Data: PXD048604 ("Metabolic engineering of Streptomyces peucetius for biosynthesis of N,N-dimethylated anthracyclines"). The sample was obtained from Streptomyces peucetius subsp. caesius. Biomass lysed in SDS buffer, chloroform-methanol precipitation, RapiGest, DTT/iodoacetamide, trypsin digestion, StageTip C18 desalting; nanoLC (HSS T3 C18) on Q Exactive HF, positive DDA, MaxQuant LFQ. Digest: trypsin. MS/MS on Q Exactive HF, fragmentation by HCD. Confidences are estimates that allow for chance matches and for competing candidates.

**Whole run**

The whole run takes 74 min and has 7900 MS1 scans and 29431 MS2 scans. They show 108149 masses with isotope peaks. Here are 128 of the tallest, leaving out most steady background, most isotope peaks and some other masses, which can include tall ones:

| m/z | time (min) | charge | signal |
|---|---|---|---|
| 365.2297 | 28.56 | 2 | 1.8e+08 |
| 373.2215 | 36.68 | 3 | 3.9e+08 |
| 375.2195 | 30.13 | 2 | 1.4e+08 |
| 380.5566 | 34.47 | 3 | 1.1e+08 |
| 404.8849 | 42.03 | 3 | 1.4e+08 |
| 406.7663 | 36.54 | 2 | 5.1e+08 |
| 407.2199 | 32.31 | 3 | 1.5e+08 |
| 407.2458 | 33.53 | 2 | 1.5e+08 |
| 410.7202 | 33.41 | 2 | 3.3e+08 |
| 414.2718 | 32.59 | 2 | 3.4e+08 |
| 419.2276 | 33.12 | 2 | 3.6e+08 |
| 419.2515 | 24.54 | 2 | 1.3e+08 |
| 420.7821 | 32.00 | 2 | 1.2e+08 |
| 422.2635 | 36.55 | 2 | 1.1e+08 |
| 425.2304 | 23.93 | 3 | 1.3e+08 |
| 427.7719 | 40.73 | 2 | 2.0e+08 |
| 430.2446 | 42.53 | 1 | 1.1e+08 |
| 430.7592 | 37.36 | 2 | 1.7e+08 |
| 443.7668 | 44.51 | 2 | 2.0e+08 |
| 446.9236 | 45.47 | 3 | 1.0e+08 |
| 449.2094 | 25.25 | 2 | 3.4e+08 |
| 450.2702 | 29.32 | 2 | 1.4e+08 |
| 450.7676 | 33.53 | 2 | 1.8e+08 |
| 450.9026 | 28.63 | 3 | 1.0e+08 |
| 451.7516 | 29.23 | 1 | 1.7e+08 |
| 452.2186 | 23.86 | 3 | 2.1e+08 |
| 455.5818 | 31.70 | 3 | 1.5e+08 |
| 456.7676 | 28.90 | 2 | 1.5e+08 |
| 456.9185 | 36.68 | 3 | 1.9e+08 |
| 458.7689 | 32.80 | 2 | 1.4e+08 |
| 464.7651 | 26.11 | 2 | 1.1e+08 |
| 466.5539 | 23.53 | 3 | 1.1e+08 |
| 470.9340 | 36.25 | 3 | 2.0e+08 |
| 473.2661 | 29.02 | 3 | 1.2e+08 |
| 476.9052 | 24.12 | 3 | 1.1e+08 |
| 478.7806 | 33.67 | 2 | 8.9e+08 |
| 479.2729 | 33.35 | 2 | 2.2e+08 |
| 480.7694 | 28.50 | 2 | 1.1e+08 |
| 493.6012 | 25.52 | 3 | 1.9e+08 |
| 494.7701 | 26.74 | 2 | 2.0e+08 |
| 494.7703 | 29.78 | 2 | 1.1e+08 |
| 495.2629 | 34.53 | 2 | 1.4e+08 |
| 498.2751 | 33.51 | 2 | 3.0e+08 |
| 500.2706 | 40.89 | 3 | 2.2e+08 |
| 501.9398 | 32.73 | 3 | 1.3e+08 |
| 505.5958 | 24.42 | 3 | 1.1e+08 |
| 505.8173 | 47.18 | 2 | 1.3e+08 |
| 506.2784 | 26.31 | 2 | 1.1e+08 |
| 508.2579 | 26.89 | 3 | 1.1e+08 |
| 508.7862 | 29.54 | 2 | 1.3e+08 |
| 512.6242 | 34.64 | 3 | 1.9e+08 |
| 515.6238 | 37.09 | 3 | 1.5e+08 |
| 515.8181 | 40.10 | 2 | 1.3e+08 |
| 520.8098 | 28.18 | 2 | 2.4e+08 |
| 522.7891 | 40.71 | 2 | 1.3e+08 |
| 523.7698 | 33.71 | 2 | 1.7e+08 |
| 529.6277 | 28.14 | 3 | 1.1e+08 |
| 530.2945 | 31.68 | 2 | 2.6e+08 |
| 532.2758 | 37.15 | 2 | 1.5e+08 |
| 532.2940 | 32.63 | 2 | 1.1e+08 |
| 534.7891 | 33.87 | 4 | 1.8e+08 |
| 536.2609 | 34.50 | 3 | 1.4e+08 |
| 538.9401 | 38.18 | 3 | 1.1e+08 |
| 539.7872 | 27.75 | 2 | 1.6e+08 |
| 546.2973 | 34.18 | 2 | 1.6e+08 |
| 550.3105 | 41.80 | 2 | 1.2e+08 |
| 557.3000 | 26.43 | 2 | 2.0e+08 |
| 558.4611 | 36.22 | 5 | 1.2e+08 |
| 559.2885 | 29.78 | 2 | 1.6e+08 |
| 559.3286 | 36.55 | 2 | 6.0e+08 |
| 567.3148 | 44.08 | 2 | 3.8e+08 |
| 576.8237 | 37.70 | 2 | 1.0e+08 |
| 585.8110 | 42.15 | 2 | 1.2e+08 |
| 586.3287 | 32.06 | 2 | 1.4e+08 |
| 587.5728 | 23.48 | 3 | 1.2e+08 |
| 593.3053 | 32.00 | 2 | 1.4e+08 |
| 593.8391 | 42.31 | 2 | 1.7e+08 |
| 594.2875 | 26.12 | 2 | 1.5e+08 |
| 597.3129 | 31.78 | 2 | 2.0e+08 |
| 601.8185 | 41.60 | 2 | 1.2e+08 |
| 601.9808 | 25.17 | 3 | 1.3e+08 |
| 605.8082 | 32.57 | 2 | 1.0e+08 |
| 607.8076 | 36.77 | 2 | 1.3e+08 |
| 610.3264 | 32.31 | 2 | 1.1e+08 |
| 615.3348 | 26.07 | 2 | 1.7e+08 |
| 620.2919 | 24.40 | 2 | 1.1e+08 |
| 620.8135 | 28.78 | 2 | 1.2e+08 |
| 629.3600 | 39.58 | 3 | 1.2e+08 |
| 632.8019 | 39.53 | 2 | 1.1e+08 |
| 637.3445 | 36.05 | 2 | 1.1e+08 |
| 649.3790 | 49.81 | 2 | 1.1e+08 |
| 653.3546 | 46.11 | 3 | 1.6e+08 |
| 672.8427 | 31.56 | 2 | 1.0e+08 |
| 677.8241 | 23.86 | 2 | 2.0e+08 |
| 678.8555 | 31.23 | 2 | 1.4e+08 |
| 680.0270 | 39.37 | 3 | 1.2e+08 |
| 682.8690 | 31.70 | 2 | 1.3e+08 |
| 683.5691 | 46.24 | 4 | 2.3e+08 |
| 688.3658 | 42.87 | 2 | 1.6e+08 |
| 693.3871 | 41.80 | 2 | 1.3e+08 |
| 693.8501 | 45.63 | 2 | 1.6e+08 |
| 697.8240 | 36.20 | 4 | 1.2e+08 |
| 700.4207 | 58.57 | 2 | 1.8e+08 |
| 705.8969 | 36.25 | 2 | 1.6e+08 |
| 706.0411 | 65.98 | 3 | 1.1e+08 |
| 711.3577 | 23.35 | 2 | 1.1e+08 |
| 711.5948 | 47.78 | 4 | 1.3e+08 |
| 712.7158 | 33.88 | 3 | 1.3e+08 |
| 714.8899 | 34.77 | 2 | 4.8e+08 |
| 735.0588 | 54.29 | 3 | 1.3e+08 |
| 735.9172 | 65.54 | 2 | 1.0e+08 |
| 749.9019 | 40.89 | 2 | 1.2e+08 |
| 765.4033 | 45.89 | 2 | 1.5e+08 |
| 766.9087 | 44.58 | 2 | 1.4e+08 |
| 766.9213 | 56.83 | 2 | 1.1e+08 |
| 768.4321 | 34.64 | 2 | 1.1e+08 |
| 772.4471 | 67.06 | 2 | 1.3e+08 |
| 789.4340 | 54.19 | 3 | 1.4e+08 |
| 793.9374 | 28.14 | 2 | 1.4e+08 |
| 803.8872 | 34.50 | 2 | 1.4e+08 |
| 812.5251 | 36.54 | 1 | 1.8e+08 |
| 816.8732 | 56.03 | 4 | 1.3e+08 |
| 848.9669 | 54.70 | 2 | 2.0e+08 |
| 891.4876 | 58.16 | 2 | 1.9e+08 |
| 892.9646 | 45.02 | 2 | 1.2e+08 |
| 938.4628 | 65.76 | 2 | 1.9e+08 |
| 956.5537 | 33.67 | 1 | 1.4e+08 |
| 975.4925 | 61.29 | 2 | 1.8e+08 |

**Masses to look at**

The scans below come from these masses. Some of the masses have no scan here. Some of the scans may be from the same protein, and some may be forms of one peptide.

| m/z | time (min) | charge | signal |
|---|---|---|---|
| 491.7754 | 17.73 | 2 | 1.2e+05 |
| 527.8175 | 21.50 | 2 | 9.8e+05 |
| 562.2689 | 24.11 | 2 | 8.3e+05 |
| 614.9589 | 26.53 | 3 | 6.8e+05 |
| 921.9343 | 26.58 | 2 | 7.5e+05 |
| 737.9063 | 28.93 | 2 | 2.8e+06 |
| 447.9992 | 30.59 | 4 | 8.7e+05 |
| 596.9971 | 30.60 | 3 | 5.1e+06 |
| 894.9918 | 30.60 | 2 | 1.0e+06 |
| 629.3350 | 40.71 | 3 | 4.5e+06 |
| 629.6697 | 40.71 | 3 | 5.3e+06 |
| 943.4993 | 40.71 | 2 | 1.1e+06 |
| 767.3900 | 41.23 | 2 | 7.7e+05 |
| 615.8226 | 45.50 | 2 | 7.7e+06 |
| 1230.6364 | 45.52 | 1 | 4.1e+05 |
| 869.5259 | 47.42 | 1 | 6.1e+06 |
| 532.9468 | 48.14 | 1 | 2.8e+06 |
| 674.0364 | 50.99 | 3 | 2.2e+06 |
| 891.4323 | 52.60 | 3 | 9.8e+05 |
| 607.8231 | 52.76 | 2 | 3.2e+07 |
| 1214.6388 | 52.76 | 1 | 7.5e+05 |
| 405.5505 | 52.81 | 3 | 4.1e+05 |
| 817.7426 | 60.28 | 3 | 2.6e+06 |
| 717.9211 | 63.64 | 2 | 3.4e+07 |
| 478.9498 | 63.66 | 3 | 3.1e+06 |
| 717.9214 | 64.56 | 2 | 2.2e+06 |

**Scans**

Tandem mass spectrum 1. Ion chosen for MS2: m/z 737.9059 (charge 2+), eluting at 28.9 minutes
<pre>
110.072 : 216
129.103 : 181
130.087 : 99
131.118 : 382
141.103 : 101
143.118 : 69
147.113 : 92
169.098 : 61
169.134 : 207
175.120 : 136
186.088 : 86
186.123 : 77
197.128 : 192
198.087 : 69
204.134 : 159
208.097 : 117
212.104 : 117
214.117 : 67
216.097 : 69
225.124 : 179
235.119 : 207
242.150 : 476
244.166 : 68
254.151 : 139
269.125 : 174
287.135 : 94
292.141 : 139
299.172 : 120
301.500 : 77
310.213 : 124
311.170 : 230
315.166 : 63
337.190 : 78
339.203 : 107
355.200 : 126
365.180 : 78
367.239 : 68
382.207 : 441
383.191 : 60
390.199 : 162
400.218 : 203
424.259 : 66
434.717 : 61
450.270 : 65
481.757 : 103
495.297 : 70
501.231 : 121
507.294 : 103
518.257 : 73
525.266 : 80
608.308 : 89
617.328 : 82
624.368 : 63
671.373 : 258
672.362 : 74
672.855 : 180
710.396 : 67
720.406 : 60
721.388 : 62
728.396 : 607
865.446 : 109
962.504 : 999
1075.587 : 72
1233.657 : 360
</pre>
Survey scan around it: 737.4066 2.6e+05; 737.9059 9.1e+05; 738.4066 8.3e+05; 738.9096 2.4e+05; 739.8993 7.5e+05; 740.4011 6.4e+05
Interpreted peaks:
y1	147.113
y3	390.199
y4	518.257
y6	728.396
y7	865.446
y8	962.504
y8^2	481.757
y9	1075.587
y11	1233.657
y11^2	617.328
b2	242.150
b3	299.172
b4	400.218
y1-H2O	129.103
y1-NH3	130.087
y2-H2O	315.166
y4-NH3	501.231
y12-H2O^2	672.362
y12-NH3^2	672.855
b2-NH3	225.124
b4-H2O	382.207
b4-NH3	383.191
b5-H2O	495.297
int(QG)	186.088
int(PH)	235.119
int(QGT-H2O)	269.125
int(QGT)	287.135
int(PIQ)	339.203
imm(H)	110.072
Likeliest peptide: IQGTIPHPIQGE(+57.02)K (moderate); IQGTIPHPIQGEK(+57.02) (very weak)

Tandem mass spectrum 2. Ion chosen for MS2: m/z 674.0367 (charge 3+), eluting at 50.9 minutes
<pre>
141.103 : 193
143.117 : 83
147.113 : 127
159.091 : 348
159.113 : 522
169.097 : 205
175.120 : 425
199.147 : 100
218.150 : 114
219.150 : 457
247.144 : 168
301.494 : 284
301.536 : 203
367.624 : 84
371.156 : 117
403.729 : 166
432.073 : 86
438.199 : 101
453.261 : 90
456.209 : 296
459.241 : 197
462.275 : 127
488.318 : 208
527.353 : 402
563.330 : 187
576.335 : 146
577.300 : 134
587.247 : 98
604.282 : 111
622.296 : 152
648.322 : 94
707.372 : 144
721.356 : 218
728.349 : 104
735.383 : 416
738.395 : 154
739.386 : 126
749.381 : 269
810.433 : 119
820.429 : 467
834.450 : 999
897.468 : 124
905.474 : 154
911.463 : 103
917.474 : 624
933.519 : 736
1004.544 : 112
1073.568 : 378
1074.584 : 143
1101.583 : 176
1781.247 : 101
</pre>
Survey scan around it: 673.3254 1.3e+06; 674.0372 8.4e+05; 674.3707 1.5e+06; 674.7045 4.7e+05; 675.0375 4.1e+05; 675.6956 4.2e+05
Interpreted peaks:
y1	147.113
y2	218.150
y4	462.275
y5	577.300
y7	749.381
y8	820.429
y9	917.474
y9^2	459.241
b6	622.296
b7	735.383
b8	834.450
b9	933.519
b6-H2O	604.282
a2	143.117
int(PATAD)	456.209
int(PATADM)	587.247
Likeliest peptide: IGQHADLVVVAPATADMLAK (very strong)

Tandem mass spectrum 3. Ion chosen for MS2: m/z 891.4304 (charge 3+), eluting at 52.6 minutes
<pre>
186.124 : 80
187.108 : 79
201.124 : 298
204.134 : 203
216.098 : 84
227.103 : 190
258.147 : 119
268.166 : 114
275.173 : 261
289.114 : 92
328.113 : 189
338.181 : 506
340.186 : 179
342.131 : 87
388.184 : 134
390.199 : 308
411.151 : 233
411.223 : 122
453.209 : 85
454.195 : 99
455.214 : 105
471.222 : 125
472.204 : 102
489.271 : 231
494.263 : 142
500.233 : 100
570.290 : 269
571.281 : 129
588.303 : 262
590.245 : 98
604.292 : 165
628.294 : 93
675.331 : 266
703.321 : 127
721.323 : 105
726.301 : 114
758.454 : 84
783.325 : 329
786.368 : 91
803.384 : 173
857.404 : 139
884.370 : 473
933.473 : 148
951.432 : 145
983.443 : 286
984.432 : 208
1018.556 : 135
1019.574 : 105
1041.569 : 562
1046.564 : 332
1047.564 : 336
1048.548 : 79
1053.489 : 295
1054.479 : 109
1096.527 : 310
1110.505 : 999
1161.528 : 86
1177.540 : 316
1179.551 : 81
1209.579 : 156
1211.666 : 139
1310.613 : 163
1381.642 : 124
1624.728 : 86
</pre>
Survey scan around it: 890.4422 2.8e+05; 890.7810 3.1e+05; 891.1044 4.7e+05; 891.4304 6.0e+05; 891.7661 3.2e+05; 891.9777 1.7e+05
Interpreted peaks:
y2	204.134
y3	275.173
y4	390.199
y5	489.271
y6	604.292
y7	675.331
y8	803.384
y10	1053.489
y11	1110.505
y12	1209.579
y13	1310.613
y14	1381.642
b2	201.124
b6	588.303
b9	951.432
b11	1177.540
y2-H2O	186.124
y2-NH3	187.108
y3-NH3	258.147
y8-NH3	786.368
b5-H2O	471.222
b5-NH3	472.204
b6-H2O	570.290
b6-NH3	571.281
int(SQ)	216.098
int(PE)	227.103
int(SSN)	289.114
int(PEI)	340.186
int(DPE)	342.131
int(VSSN)	388.184
int(PEIA)	411.223
int(DPEI)	455.214
Likeliest peptide: TVSSNVFTDPEIATVGYSQADVDAGK as its M+1 isotope (very strong)

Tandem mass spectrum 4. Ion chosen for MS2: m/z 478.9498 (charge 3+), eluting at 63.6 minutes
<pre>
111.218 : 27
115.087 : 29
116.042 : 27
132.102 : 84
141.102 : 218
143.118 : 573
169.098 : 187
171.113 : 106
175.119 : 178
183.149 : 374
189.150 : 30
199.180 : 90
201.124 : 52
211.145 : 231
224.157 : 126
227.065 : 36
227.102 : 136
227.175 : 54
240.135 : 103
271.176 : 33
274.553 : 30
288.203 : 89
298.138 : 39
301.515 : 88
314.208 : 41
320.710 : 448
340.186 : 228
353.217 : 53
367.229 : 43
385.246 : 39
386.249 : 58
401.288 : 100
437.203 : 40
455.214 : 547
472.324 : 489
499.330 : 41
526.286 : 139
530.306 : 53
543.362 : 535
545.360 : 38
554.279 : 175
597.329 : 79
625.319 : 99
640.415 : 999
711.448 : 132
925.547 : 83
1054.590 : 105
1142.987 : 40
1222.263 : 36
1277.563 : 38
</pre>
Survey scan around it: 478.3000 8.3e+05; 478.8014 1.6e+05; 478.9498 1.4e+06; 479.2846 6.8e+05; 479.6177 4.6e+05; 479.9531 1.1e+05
Interpreted peaks:
y1	175.119
y2	288.203
y3	401.288
y4	472.324
y5	543.362
y6	640.415
y6^2	320.710
y7	711.448
y9	925.547
y10	1054.590
b2	171.113
b6	625.319
y2-NH3	271.176
a2	143.118
a6	597.329
int(AP-CO)	141.102
int(AP)	169.098
int(LP-CO)	183.149
int(LL-CO)	199.180
int(LP)	211.145
int(LL)	227.175
int(APA)	240.135
int(PLE)	340.186
int(PAAL)	353.217
int(PLED)	455.214
int(PLEDV)	554.279
Likeliest peptide: GLPLEDVAPAALLR (very strong)

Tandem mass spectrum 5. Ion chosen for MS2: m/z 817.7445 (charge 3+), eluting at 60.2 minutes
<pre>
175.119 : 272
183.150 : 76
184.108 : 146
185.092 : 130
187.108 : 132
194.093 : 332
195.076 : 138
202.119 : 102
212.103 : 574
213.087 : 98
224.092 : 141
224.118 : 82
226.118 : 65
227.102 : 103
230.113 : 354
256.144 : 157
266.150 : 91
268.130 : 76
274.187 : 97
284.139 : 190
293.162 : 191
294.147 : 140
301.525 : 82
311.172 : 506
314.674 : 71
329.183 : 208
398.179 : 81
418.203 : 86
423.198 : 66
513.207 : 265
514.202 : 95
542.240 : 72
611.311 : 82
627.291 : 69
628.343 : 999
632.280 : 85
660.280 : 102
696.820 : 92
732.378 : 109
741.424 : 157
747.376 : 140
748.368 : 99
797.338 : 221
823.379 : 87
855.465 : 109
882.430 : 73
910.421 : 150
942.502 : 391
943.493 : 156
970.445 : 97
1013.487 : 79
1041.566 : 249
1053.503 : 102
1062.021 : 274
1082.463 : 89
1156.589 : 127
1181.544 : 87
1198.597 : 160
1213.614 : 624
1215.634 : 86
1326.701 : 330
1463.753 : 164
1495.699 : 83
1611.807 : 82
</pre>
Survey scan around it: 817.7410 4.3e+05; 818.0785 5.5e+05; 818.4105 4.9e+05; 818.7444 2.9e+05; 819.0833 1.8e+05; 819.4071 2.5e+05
Interpreted peaks:
y1	175.119
y3	418.203
y4^2	266.150
y5	628.343
y5^2	314.674
y6	741.424
y7	855.465
y8	942.502
y9	1041.566
y10	1156.589
y11	1213.614
y12	1326.701
y13	1463.753
y13^2	732.378
y17^2	1013.487
y18^2	1062.021
b2	230.113
b3	329.183
y5-NH3	611.311
y18-NH3^2	1053.503
b2-H2O	212.103
b2-NH3	213.087
b3-H2O	311.172
b7-H2O	823.379
b8-H2O	970.445
b12-H2O^2	696.820
a2	202.119
int(VS)	187.108
int(PW-CO)	256.144
int(PW)	284.139
int(PWN)	398.179
int(HLGD)	423.198
int(PWND)	513.207
int(NDFH)	514.202
int(PWNDF)	660.280
int(PWNDFH)	797.338
Likeliest peptide: QTVPWNDFHLGDVSNLPLNER (very strong)

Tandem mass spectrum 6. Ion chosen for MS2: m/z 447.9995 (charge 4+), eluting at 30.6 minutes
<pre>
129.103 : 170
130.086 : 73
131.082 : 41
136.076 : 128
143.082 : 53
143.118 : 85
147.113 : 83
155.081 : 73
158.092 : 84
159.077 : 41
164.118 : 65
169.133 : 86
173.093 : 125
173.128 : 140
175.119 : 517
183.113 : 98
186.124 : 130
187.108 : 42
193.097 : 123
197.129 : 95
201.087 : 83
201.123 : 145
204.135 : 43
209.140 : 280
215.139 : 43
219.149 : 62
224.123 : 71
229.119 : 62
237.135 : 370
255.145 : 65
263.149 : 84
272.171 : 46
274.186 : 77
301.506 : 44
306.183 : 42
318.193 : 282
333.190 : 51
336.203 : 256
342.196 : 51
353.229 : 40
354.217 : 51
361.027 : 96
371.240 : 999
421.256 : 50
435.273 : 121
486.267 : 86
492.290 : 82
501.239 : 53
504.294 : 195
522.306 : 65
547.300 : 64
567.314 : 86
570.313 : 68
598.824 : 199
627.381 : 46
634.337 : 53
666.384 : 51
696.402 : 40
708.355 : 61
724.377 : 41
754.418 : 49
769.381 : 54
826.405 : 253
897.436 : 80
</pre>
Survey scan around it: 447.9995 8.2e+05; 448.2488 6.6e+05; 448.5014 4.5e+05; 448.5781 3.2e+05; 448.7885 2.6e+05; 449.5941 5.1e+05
Interpreted peaks:
y1	175.119
y2	274.186
y3	371.240
y3^2	186.124
y4	486.267
y6	696.402
y10^2	570.313
y11^2	598.824
y12^2	634.337
b2	237.135
b3	336.203
b4	435.273
b5	522.306
b11^2	547.300
y1-NH3	158.092
y3-H2O	353.229
y3-NH3	354.217
b3-H2O	318.193
b5-H2O	504.294
a2	209.140
int(SA-CO)	131.082
int(SA)	159.077
int(PV-CO)	169.133
int(VS)	187.108
int(PV)	197.129
int(LD-CO)	201.123
int(LD)	229.119
Likeliest peptide: HVVVSAGGTREPLDPVR (very strong)

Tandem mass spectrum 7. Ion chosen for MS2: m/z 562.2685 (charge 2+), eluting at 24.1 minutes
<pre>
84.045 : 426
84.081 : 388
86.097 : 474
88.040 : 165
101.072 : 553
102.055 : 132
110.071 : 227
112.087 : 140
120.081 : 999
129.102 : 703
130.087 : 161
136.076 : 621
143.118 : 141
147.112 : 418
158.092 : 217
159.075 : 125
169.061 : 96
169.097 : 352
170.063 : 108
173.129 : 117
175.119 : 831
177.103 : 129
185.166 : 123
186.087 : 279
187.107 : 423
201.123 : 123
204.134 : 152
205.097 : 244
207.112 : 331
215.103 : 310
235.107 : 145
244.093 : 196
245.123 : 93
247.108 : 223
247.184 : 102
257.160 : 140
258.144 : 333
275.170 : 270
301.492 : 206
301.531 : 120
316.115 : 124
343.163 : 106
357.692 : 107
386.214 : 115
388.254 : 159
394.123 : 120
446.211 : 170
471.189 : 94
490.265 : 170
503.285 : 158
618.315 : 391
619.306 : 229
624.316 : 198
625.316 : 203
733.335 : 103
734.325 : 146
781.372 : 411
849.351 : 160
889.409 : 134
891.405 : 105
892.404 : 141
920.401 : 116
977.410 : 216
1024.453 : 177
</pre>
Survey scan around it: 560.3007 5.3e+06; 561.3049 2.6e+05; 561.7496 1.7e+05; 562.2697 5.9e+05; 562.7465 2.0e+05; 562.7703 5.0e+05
Interpreted peaks:
y1	147.112
y2	275.170
y3	388.254
y4	503.285
y5	618.315
y6	781.372
y8	1024.453
b2	215.103
b3	343.163
b7	849.351
b8	977.410
y1-H2O	129.102
y1-NH3	130.087
y2-H2O	257.160
y2-NH3	258.144
y7-H2O	891.405
y7-NH3	892.404
y7-H2O^2	446.211
a2	187.107
int(YDD)	394.123
imm(Q-NH3)	84.045
imm(K-NH3)	84.081
imm(L/I)	86.097
imm(D)	88.040
imm(Q)	101.072
imm(Y)	136.076
Likeliest peptide: VDQYDDLQK (very strong)

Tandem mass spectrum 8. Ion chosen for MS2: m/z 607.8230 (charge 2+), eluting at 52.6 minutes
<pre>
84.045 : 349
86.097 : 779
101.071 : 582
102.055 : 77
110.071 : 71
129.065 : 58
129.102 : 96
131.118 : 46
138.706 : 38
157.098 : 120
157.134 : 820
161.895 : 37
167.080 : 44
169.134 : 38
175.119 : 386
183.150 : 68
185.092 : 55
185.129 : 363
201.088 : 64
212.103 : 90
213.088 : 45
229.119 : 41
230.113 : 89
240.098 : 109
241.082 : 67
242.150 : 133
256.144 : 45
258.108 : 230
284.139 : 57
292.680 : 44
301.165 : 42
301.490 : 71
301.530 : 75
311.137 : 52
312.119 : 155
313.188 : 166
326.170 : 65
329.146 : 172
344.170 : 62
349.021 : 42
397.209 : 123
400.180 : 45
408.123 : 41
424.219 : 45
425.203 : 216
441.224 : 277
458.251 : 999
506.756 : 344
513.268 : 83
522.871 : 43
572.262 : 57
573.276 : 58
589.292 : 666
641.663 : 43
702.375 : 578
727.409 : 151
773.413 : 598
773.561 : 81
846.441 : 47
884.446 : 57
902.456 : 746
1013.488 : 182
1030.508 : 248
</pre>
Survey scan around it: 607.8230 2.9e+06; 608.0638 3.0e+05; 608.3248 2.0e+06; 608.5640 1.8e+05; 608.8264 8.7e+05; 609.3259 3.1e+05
Interpreted peaks:
y1	175.119
y3	458.251
y4	589.292
y5	702.375
y6	773.413
y7	902.456
y8	1030.508
b2	185.129
b3	313.188
b5	513.268
y2-NH3	344.170
y3-NH3	441.224
y4-NH3	572.262
y7-H2O	884.446
y8-NH3	1013.488
y8-H2O^2	506.756
b4-H2O	424.219
b4-NH3	425.203
a2	157.134
int(EA)	201.088
int(QE-CO)	230.113
int(QE-H2O)	240.098
int(LQ)	242.150
int(PW-CO)	256.144
int(QE)	258.108
int(PW)	284.139
int(QEA-H2O)	311.137
int(QEA)	329.146
imm(E-H2O)	84.045
imm(L/I)	86.097
imm(Q)	101.071
imm(E)	102.055
Likeliest peptide: ALQEALMPWR (very strong)

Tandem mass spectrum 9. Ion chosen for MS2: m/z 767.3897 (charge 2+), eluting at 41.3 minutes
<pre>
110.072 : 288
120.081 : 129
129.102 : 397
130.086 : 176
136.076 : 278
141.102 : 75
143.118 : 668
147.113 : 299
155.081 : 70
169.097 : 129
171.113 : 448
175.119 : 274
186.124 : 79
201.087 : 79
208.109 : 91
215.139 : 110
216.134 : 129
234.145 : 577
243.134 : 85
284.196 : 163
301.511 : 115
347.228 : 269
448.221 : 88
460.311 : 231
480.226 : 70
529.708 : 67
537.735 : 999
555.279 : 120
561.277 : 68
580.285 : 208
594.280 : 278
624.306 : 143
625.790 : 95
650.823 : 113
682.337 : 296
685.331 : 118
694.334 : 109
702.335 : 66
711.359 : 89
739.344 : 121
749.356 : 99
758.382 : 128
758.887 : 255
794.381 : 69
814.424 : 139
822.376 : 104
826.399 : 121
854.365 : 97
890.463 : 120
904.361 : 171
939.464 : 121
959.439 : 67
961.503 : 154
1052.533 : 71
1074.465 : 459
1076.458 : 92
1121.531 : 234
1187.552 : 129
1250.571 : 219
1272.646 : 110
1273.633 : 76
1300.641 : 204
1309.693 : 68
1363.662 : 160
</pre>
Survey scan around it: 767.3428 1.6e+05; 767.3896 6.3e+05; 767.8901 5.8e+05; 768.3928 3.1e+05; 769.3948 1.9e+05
Interpreted peaks: no ion series assigned
Likeliest peptide: no confident match

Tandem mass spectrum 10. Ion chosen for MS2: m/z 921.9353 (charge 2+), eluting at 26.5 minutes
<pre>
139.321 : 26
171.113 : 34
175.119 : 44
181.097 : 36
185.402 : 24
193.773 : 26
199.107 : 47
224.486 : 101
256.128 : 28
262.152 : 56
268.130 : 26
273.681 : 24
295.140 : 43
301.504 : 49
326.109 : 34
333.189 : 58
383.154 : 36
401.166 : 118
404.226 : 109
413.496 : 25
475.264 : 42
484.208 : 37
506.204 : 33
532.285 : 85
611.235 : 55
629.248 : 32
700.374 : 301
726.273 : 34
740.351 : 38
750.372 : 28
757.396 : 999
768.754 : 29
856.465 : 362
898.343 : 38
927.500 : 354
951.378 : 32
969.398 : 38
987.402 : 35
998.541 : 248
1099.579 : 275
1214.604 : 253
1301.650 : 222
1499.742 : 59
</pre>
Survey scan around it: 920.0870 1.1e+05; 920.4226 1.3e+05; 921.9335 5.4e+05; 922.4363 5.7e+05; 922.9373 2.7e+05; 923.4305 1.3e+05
Interpreted peaks:
y1	175.119
y2	262.152
y3	333.189
y4	404.226
y5	475.264
y6	532.285
y8	700.374
y9	757.396
y10	856.465
y11	927.500
y12	998.541
y13	1099.579
y14	1214.604
y15	1301.650
y17	1499.742
y17^2	750.372
b8	629.248
b12	987.402
b5-H2O	326.109
b8-H2O	611.235
b9-H2O	726.273
b12-H2O	969.398
int(AV)	171.113
int(PT-H2O)	181.097
int(PT)	199.107
int(GPT)	256.128
int(PTSD)	401.166
Likeliest peptide: GGDGGPTSDTAAVGPAGAAASR (very strong)

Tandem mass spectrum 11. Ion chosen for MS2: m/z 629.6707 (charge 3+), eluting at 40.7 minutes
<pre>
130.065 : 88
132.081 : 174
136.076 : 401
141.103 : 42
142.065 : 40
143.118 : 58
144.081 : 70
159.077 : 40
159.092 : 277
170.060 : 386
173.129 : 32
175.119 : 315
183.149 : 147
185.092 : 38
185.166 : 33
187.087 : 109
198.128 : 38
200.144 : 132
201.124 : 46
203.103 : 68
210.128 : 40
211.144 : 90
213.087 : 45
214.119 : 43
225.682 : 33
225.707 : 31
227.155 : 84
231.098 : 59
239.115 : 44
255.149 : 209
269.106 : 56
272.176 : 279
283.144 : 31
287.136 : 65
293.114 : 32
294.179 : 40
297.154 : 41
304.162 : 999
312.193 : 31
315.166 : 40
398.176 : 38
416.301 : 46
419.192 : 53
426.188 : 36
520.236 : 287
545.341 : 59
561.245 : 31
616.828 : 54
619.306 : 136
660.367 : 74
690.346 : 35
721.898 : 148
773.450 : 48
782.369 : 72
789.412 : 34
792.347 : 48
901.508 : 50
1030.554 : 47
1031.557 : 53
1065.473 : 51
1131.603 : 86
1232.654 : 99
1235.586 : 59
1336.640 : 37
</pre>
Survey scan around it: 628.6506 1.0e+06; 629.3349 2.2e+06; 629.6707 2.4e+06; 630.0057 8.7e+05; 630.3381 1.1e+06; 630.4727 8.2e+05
Interpreted peaks:
y1	175.119
y3	416.301
y4	545.341
y5	660.367
y6	773.450
y7	901.508
y8	1030.554
y9	1131.603
y10	1232.654
y10^2	616.828
y12^2	721.898
b3	214.119
b4	315.166
b4-H2O	297.154
y8 iso1	1031.557
Likeliest peptide: GGVTEPLTTEQIDELKR as its M+1 isotope (very strong)

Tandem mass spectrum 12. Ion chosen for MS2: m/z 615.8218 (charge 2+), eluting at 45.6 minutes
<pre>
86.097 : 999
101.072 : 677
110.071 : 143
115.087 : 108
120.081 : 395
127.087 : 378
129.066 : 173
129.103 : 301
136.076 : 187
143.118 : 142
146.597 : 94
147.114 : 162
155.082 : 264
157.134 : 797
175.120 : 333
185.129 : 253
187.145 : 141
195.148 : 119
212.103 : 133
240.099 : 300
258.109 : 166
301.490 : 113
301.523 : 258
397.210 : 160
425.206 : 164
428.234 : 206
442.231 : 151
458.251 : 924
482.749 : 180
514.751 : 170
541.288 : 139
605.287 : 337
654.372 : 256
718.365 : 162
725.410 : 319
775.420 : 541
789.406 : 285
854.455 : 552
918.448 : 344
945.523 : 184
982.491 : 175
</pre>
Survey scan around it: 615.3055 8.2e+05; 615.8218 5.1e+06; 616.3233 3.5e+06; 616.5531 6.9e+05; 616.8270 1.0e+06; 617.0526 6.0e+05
Compared with scan 8, the neutral mass is about 16.00 Da heavier. Recurring here: that scan's b2, y1 and y3. Moved by the same mass: that scan's y4 to 605.287, y5 to 718.365, y6 to 789.406, y7 to 918.448.
Interpreted peaks:
y1	175.120
y3	458.251
y4	605.287
y5	718.365
y6	789.406
y7	918.448
b2	185.129
b4	442.231
y4-CH4SO	541.288
y5-CH4SO	654.372
y6-CH4SO	725.410
y7-CH4SO	854.455
y8-H2O^2	514.751
b4-NH3	425.206
a2	157.134
int(QE-H2O)	240.099
int(QE)	258.109
imm(L/I)	86.097
imm(Q)	101.072
Likeliest peptide: ALQEALM(+15.99)PWR (very strong)

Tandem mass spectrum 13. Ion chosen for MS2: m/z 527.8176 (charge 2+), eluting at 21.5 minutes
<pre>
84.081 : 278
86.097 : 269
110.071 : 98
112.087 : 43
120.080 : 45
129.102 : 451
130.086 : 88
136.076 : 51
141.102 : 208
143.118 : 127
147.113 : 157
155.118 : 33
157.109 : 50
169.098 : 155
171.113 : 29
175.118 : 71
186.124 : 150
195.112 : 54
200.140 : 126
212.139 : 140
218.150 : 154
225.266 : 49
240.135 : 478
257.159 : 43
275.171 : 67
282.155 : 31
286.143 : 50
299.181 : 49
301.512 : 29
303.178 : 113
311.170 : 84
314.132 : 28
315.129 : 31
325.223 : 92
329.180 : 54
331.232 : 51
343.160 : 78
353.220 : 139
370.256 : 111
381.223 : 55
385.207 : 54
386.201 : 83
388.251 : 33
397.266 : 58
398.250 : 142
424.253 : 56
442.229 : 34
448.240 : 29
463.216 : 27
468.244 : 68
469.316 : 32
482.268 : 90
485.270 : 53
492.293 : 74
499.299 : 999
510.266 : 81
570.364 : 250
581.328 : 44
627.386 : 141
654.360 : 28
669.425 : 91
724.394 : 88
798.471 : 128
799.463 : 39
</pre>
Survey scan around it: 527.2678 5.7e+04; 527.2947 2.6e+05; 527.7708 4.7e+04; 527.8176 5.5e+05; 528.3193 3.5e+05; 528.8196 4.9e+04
Interpreted peaks:
y1	147.113
y2	218.150
y3	331.232
y6	570.364
y7	669.425
y8	798.471
y9^2	492.293
b2	257.159
b3	386.201
b4	485.270
b7	724.394
y1-H2O	129.102
y1-NH3	130.086
y2-H2O	200.140
b2-NH3	240.135
b4-NH3	468.244
int(PAAIA)	424.253
imm(K-NH3)	84.081
imm(L/I)	86.097
Likeliest peptide: AK(+57.02)EVPAAIAK (weak); (+57.02)-AKEVPAAIAK (very weak)

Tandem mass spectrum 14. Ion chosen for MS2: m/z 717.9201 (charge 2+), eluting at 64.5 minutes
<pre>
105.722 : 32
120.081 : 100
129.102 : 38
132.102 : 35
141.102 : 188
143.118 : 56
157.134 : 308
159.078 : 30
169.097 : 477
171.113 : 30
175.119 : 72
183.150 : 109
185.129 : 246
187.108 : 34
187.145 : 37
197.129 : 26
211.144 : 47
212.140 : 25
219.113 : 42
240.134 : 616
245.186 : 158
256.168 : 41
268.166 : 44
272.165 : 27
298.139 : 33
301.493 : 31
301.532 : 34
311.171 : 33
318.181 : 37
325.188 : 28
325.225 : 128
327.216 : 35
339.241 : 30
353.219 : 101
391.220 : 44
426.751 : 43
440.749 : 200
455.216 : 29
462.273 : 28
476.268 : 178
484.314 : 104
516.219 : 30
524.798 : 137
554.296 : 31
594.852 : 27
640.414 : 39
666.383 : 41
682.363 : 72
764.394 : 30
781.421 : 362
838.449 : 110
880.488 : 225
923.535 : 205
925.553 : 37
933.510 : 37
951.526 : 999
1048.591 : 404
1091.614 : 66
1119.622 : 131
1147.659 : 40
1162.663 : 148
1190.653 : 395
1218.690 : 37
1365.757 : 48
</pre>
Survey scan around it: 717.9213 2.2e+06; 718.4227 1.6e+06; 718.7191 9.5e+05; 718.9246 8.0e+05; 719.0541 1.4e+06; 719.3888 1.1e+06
Interpreted peaks:
y1	132.102
y2	245.186
y5	484.314
b3	327.216
b6	666.383
b7	781.421
b7^2	391.220
b8	880.488
b8^2	440.749
b9	951.526
b9^2	476.268
b10	1048.591
b10^2	524.798
b11	1119.622
b12	1190.653
b7-NH3	764.394
b9-H2O	933.510
a9	923.535
a12	1162.663
int(AP-CO)	141.102
int(GL-CO)	143.118
int(AL-CO)	157.134
int(AP)	169.097
int(GL)	171.113
int(LP-CO)	183.150
int(AL)	185.129
int(LP)	211.144
int(APA)	240.134
int(AAL)	256.168
int(GLP)	268.166
int(APAA)	311.171
int(PAAL)	353.219
int(PLED)	455.216
Likeliest peptide: RGLPLEDVAPAALL (very strong)

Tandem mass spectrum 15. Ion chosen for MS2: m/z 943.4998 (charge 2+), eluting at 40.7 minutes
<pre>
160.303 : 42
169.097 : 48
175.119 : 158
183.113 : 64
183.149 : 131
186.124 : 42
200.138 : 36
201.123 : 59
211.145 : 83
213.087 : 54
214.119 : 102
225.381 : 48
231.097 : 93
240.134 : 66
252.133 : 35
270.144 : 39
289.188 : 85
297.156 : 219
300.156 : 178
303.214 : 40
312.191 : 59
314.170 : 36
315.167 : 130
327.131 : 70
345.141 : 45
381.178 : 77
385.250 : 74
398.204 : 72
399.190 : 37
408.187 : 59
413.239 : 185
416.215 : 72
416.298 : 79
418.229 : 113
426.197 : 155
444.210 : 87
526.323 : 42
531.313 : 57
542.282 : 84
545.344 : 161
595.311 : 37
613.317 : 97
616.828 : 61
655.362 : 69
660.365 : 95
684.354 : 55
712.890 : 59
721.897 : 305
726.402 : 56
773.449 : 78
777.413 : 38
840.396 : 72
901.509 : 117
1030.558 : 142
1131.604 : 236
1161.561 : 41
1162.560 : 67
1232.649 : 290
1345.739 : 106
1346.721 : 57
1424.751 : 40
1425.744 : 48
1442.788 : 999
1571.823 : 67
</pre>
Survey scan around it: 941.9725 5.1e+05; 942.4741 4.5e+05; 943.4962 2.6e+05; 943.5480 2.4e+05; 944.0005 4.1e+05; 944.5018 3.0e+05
Interpreted peaks:
y1	175.119
y2	303.214
y3	416.298
y4	545.344
y5	660.365
y6	773.449
y7	901.509
y8	1030.558
y9	1131.604
y10	1232.649
y10^2	616.828
y11	1345.739
y12	1442.788
y12^2	721.897
y13	1571.823
b3	214.119
b4	315.167
b5	444.210
y12-H2O^2	712.890
y13-H2O^2	777.413
b4-H2O	297.156
b5-H2O	426.197
a3	186.124
a5	416.215
int(VT-H2O)	183.113
int(PL-CO)	183.149
int(VT)	201.123
int(PL)	211.145
int(TE-H2O)	213.087
int(TE)	231.097
int(PLT)	312.191
int(PLTT)	413.239
int(PLTTE)	542.282
Likeliest peptide: GGVTEPLTTEQIDELKR (very strong)

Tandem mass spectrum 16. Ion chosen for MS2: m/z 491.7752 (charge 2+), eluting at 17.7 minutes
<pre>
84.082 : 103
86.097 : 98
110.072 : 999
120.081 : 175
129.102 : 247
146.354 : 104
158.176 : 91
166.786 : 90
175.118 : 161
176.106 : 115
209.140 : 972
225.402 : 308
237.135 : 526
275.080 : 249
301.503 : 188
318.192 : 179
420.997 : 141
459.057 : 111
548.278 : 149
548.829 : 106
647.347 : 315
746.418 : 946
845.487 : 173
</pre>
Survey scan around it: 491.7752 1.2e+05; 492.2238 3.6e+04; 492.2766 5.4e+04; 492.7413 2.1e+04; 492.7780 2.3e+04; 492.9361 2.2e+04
Interpreted peaks:
y1	175.118
y6	548.278
y7	647.347
y8	746.418
y9	845.487
b2	237.135
b3-H2O	318.192
a2	209.140
imm(H)	110.072
Likeliest peptide: HVVVSAGGTR (very strong)

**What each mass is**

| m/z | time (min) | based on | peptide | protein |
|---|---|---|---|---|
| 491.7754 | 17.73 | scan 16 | HVVVSAGGTR | coaBC |
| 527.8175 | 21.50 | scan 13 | AK(+57.02)EVPAAIAK (uncertain) | rpsE, if the peptide is right |
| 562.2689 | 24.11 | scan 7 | VDQYDDLQK | - |
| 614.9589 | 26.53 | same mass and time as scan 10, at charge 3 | GGDGGPTSDTAAVGPAGAAASR | - |
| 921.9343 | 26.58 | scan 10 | GGDGGPTSDTAAVGPAGAAASR | - |
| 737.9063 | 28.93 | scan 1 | IQGTIPHPIQGE(+57.02)K (uncertain) | rpsE, if the peptide is right |
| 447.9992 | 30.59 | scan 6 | HVVVSAGGTREPLDPVR | coaBC |
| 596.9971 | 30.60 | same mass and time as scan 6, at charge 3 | HVVVSAGGTREPLDPVR | coaBC |
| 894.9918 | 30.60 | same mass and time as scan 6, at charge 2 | HVVVSAGGTREPLDPVR | coaBC |
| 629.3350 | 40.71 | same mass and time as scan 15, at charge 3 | GGVTEPLTTEQIDELKR | - |
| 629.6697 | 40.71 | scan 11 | GGVTEPLTTEQIDELKR as its M+1 isotope | - |
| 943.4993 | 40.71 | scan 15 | GGVTEPLTTEQIDELKR | - |
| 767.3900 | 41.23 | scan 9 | unassigned | - |
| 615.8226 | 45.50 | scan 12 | ALQEALM(+15.99)PWR | - |
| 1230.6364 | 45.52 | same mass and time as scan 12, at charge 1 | ALQEALM(+15.99)PWR | - |
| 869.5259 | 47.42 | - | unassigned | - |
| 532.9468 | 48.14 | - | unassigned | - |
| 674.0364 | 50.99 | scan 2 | IGQHADLVVVAPATADMLAK | coaBC |
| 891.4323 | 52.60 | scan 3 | TVSSNVFTDPEIATVGYSQADVDAGK as its M+1 isotope | - |
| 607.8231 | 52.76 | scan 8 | ALQEALMPWR | - |
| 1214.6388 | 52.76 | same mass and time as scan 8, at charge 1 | ALQEALMPWR | - |
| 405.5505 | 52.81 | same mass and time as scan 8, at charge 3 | ALQEALMPWR | - |
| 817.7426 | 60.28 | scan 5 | QTVPWNDFHLGDVSNLPLNER | - |
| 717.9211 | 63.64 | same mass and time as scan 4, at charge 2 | GLPLEDVAPAALLR | rpsE |
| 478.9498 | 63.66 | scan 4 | GLPLEDVAPAALLR | rpsE |
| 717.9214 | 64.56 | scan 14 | RGLPLEDVAPAALL | rpsE |

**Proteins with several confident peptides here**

- Scans 2, 6 and 16: 3 peptides of Coenzyme A biosynthesis bifunctional protein CoaBC (coaBC, A0ABY6I5B3). These scans cover residues 82-101 and 197-213 of its 408 residues.
- Scans 4 and 14: 2 peptides of Small ribosomal subunit protein uS5 (rpsE, A0ABY6IA55). These scans cover residues 180-194 of its 201 residues. Scans 1 and 13 may belong here too.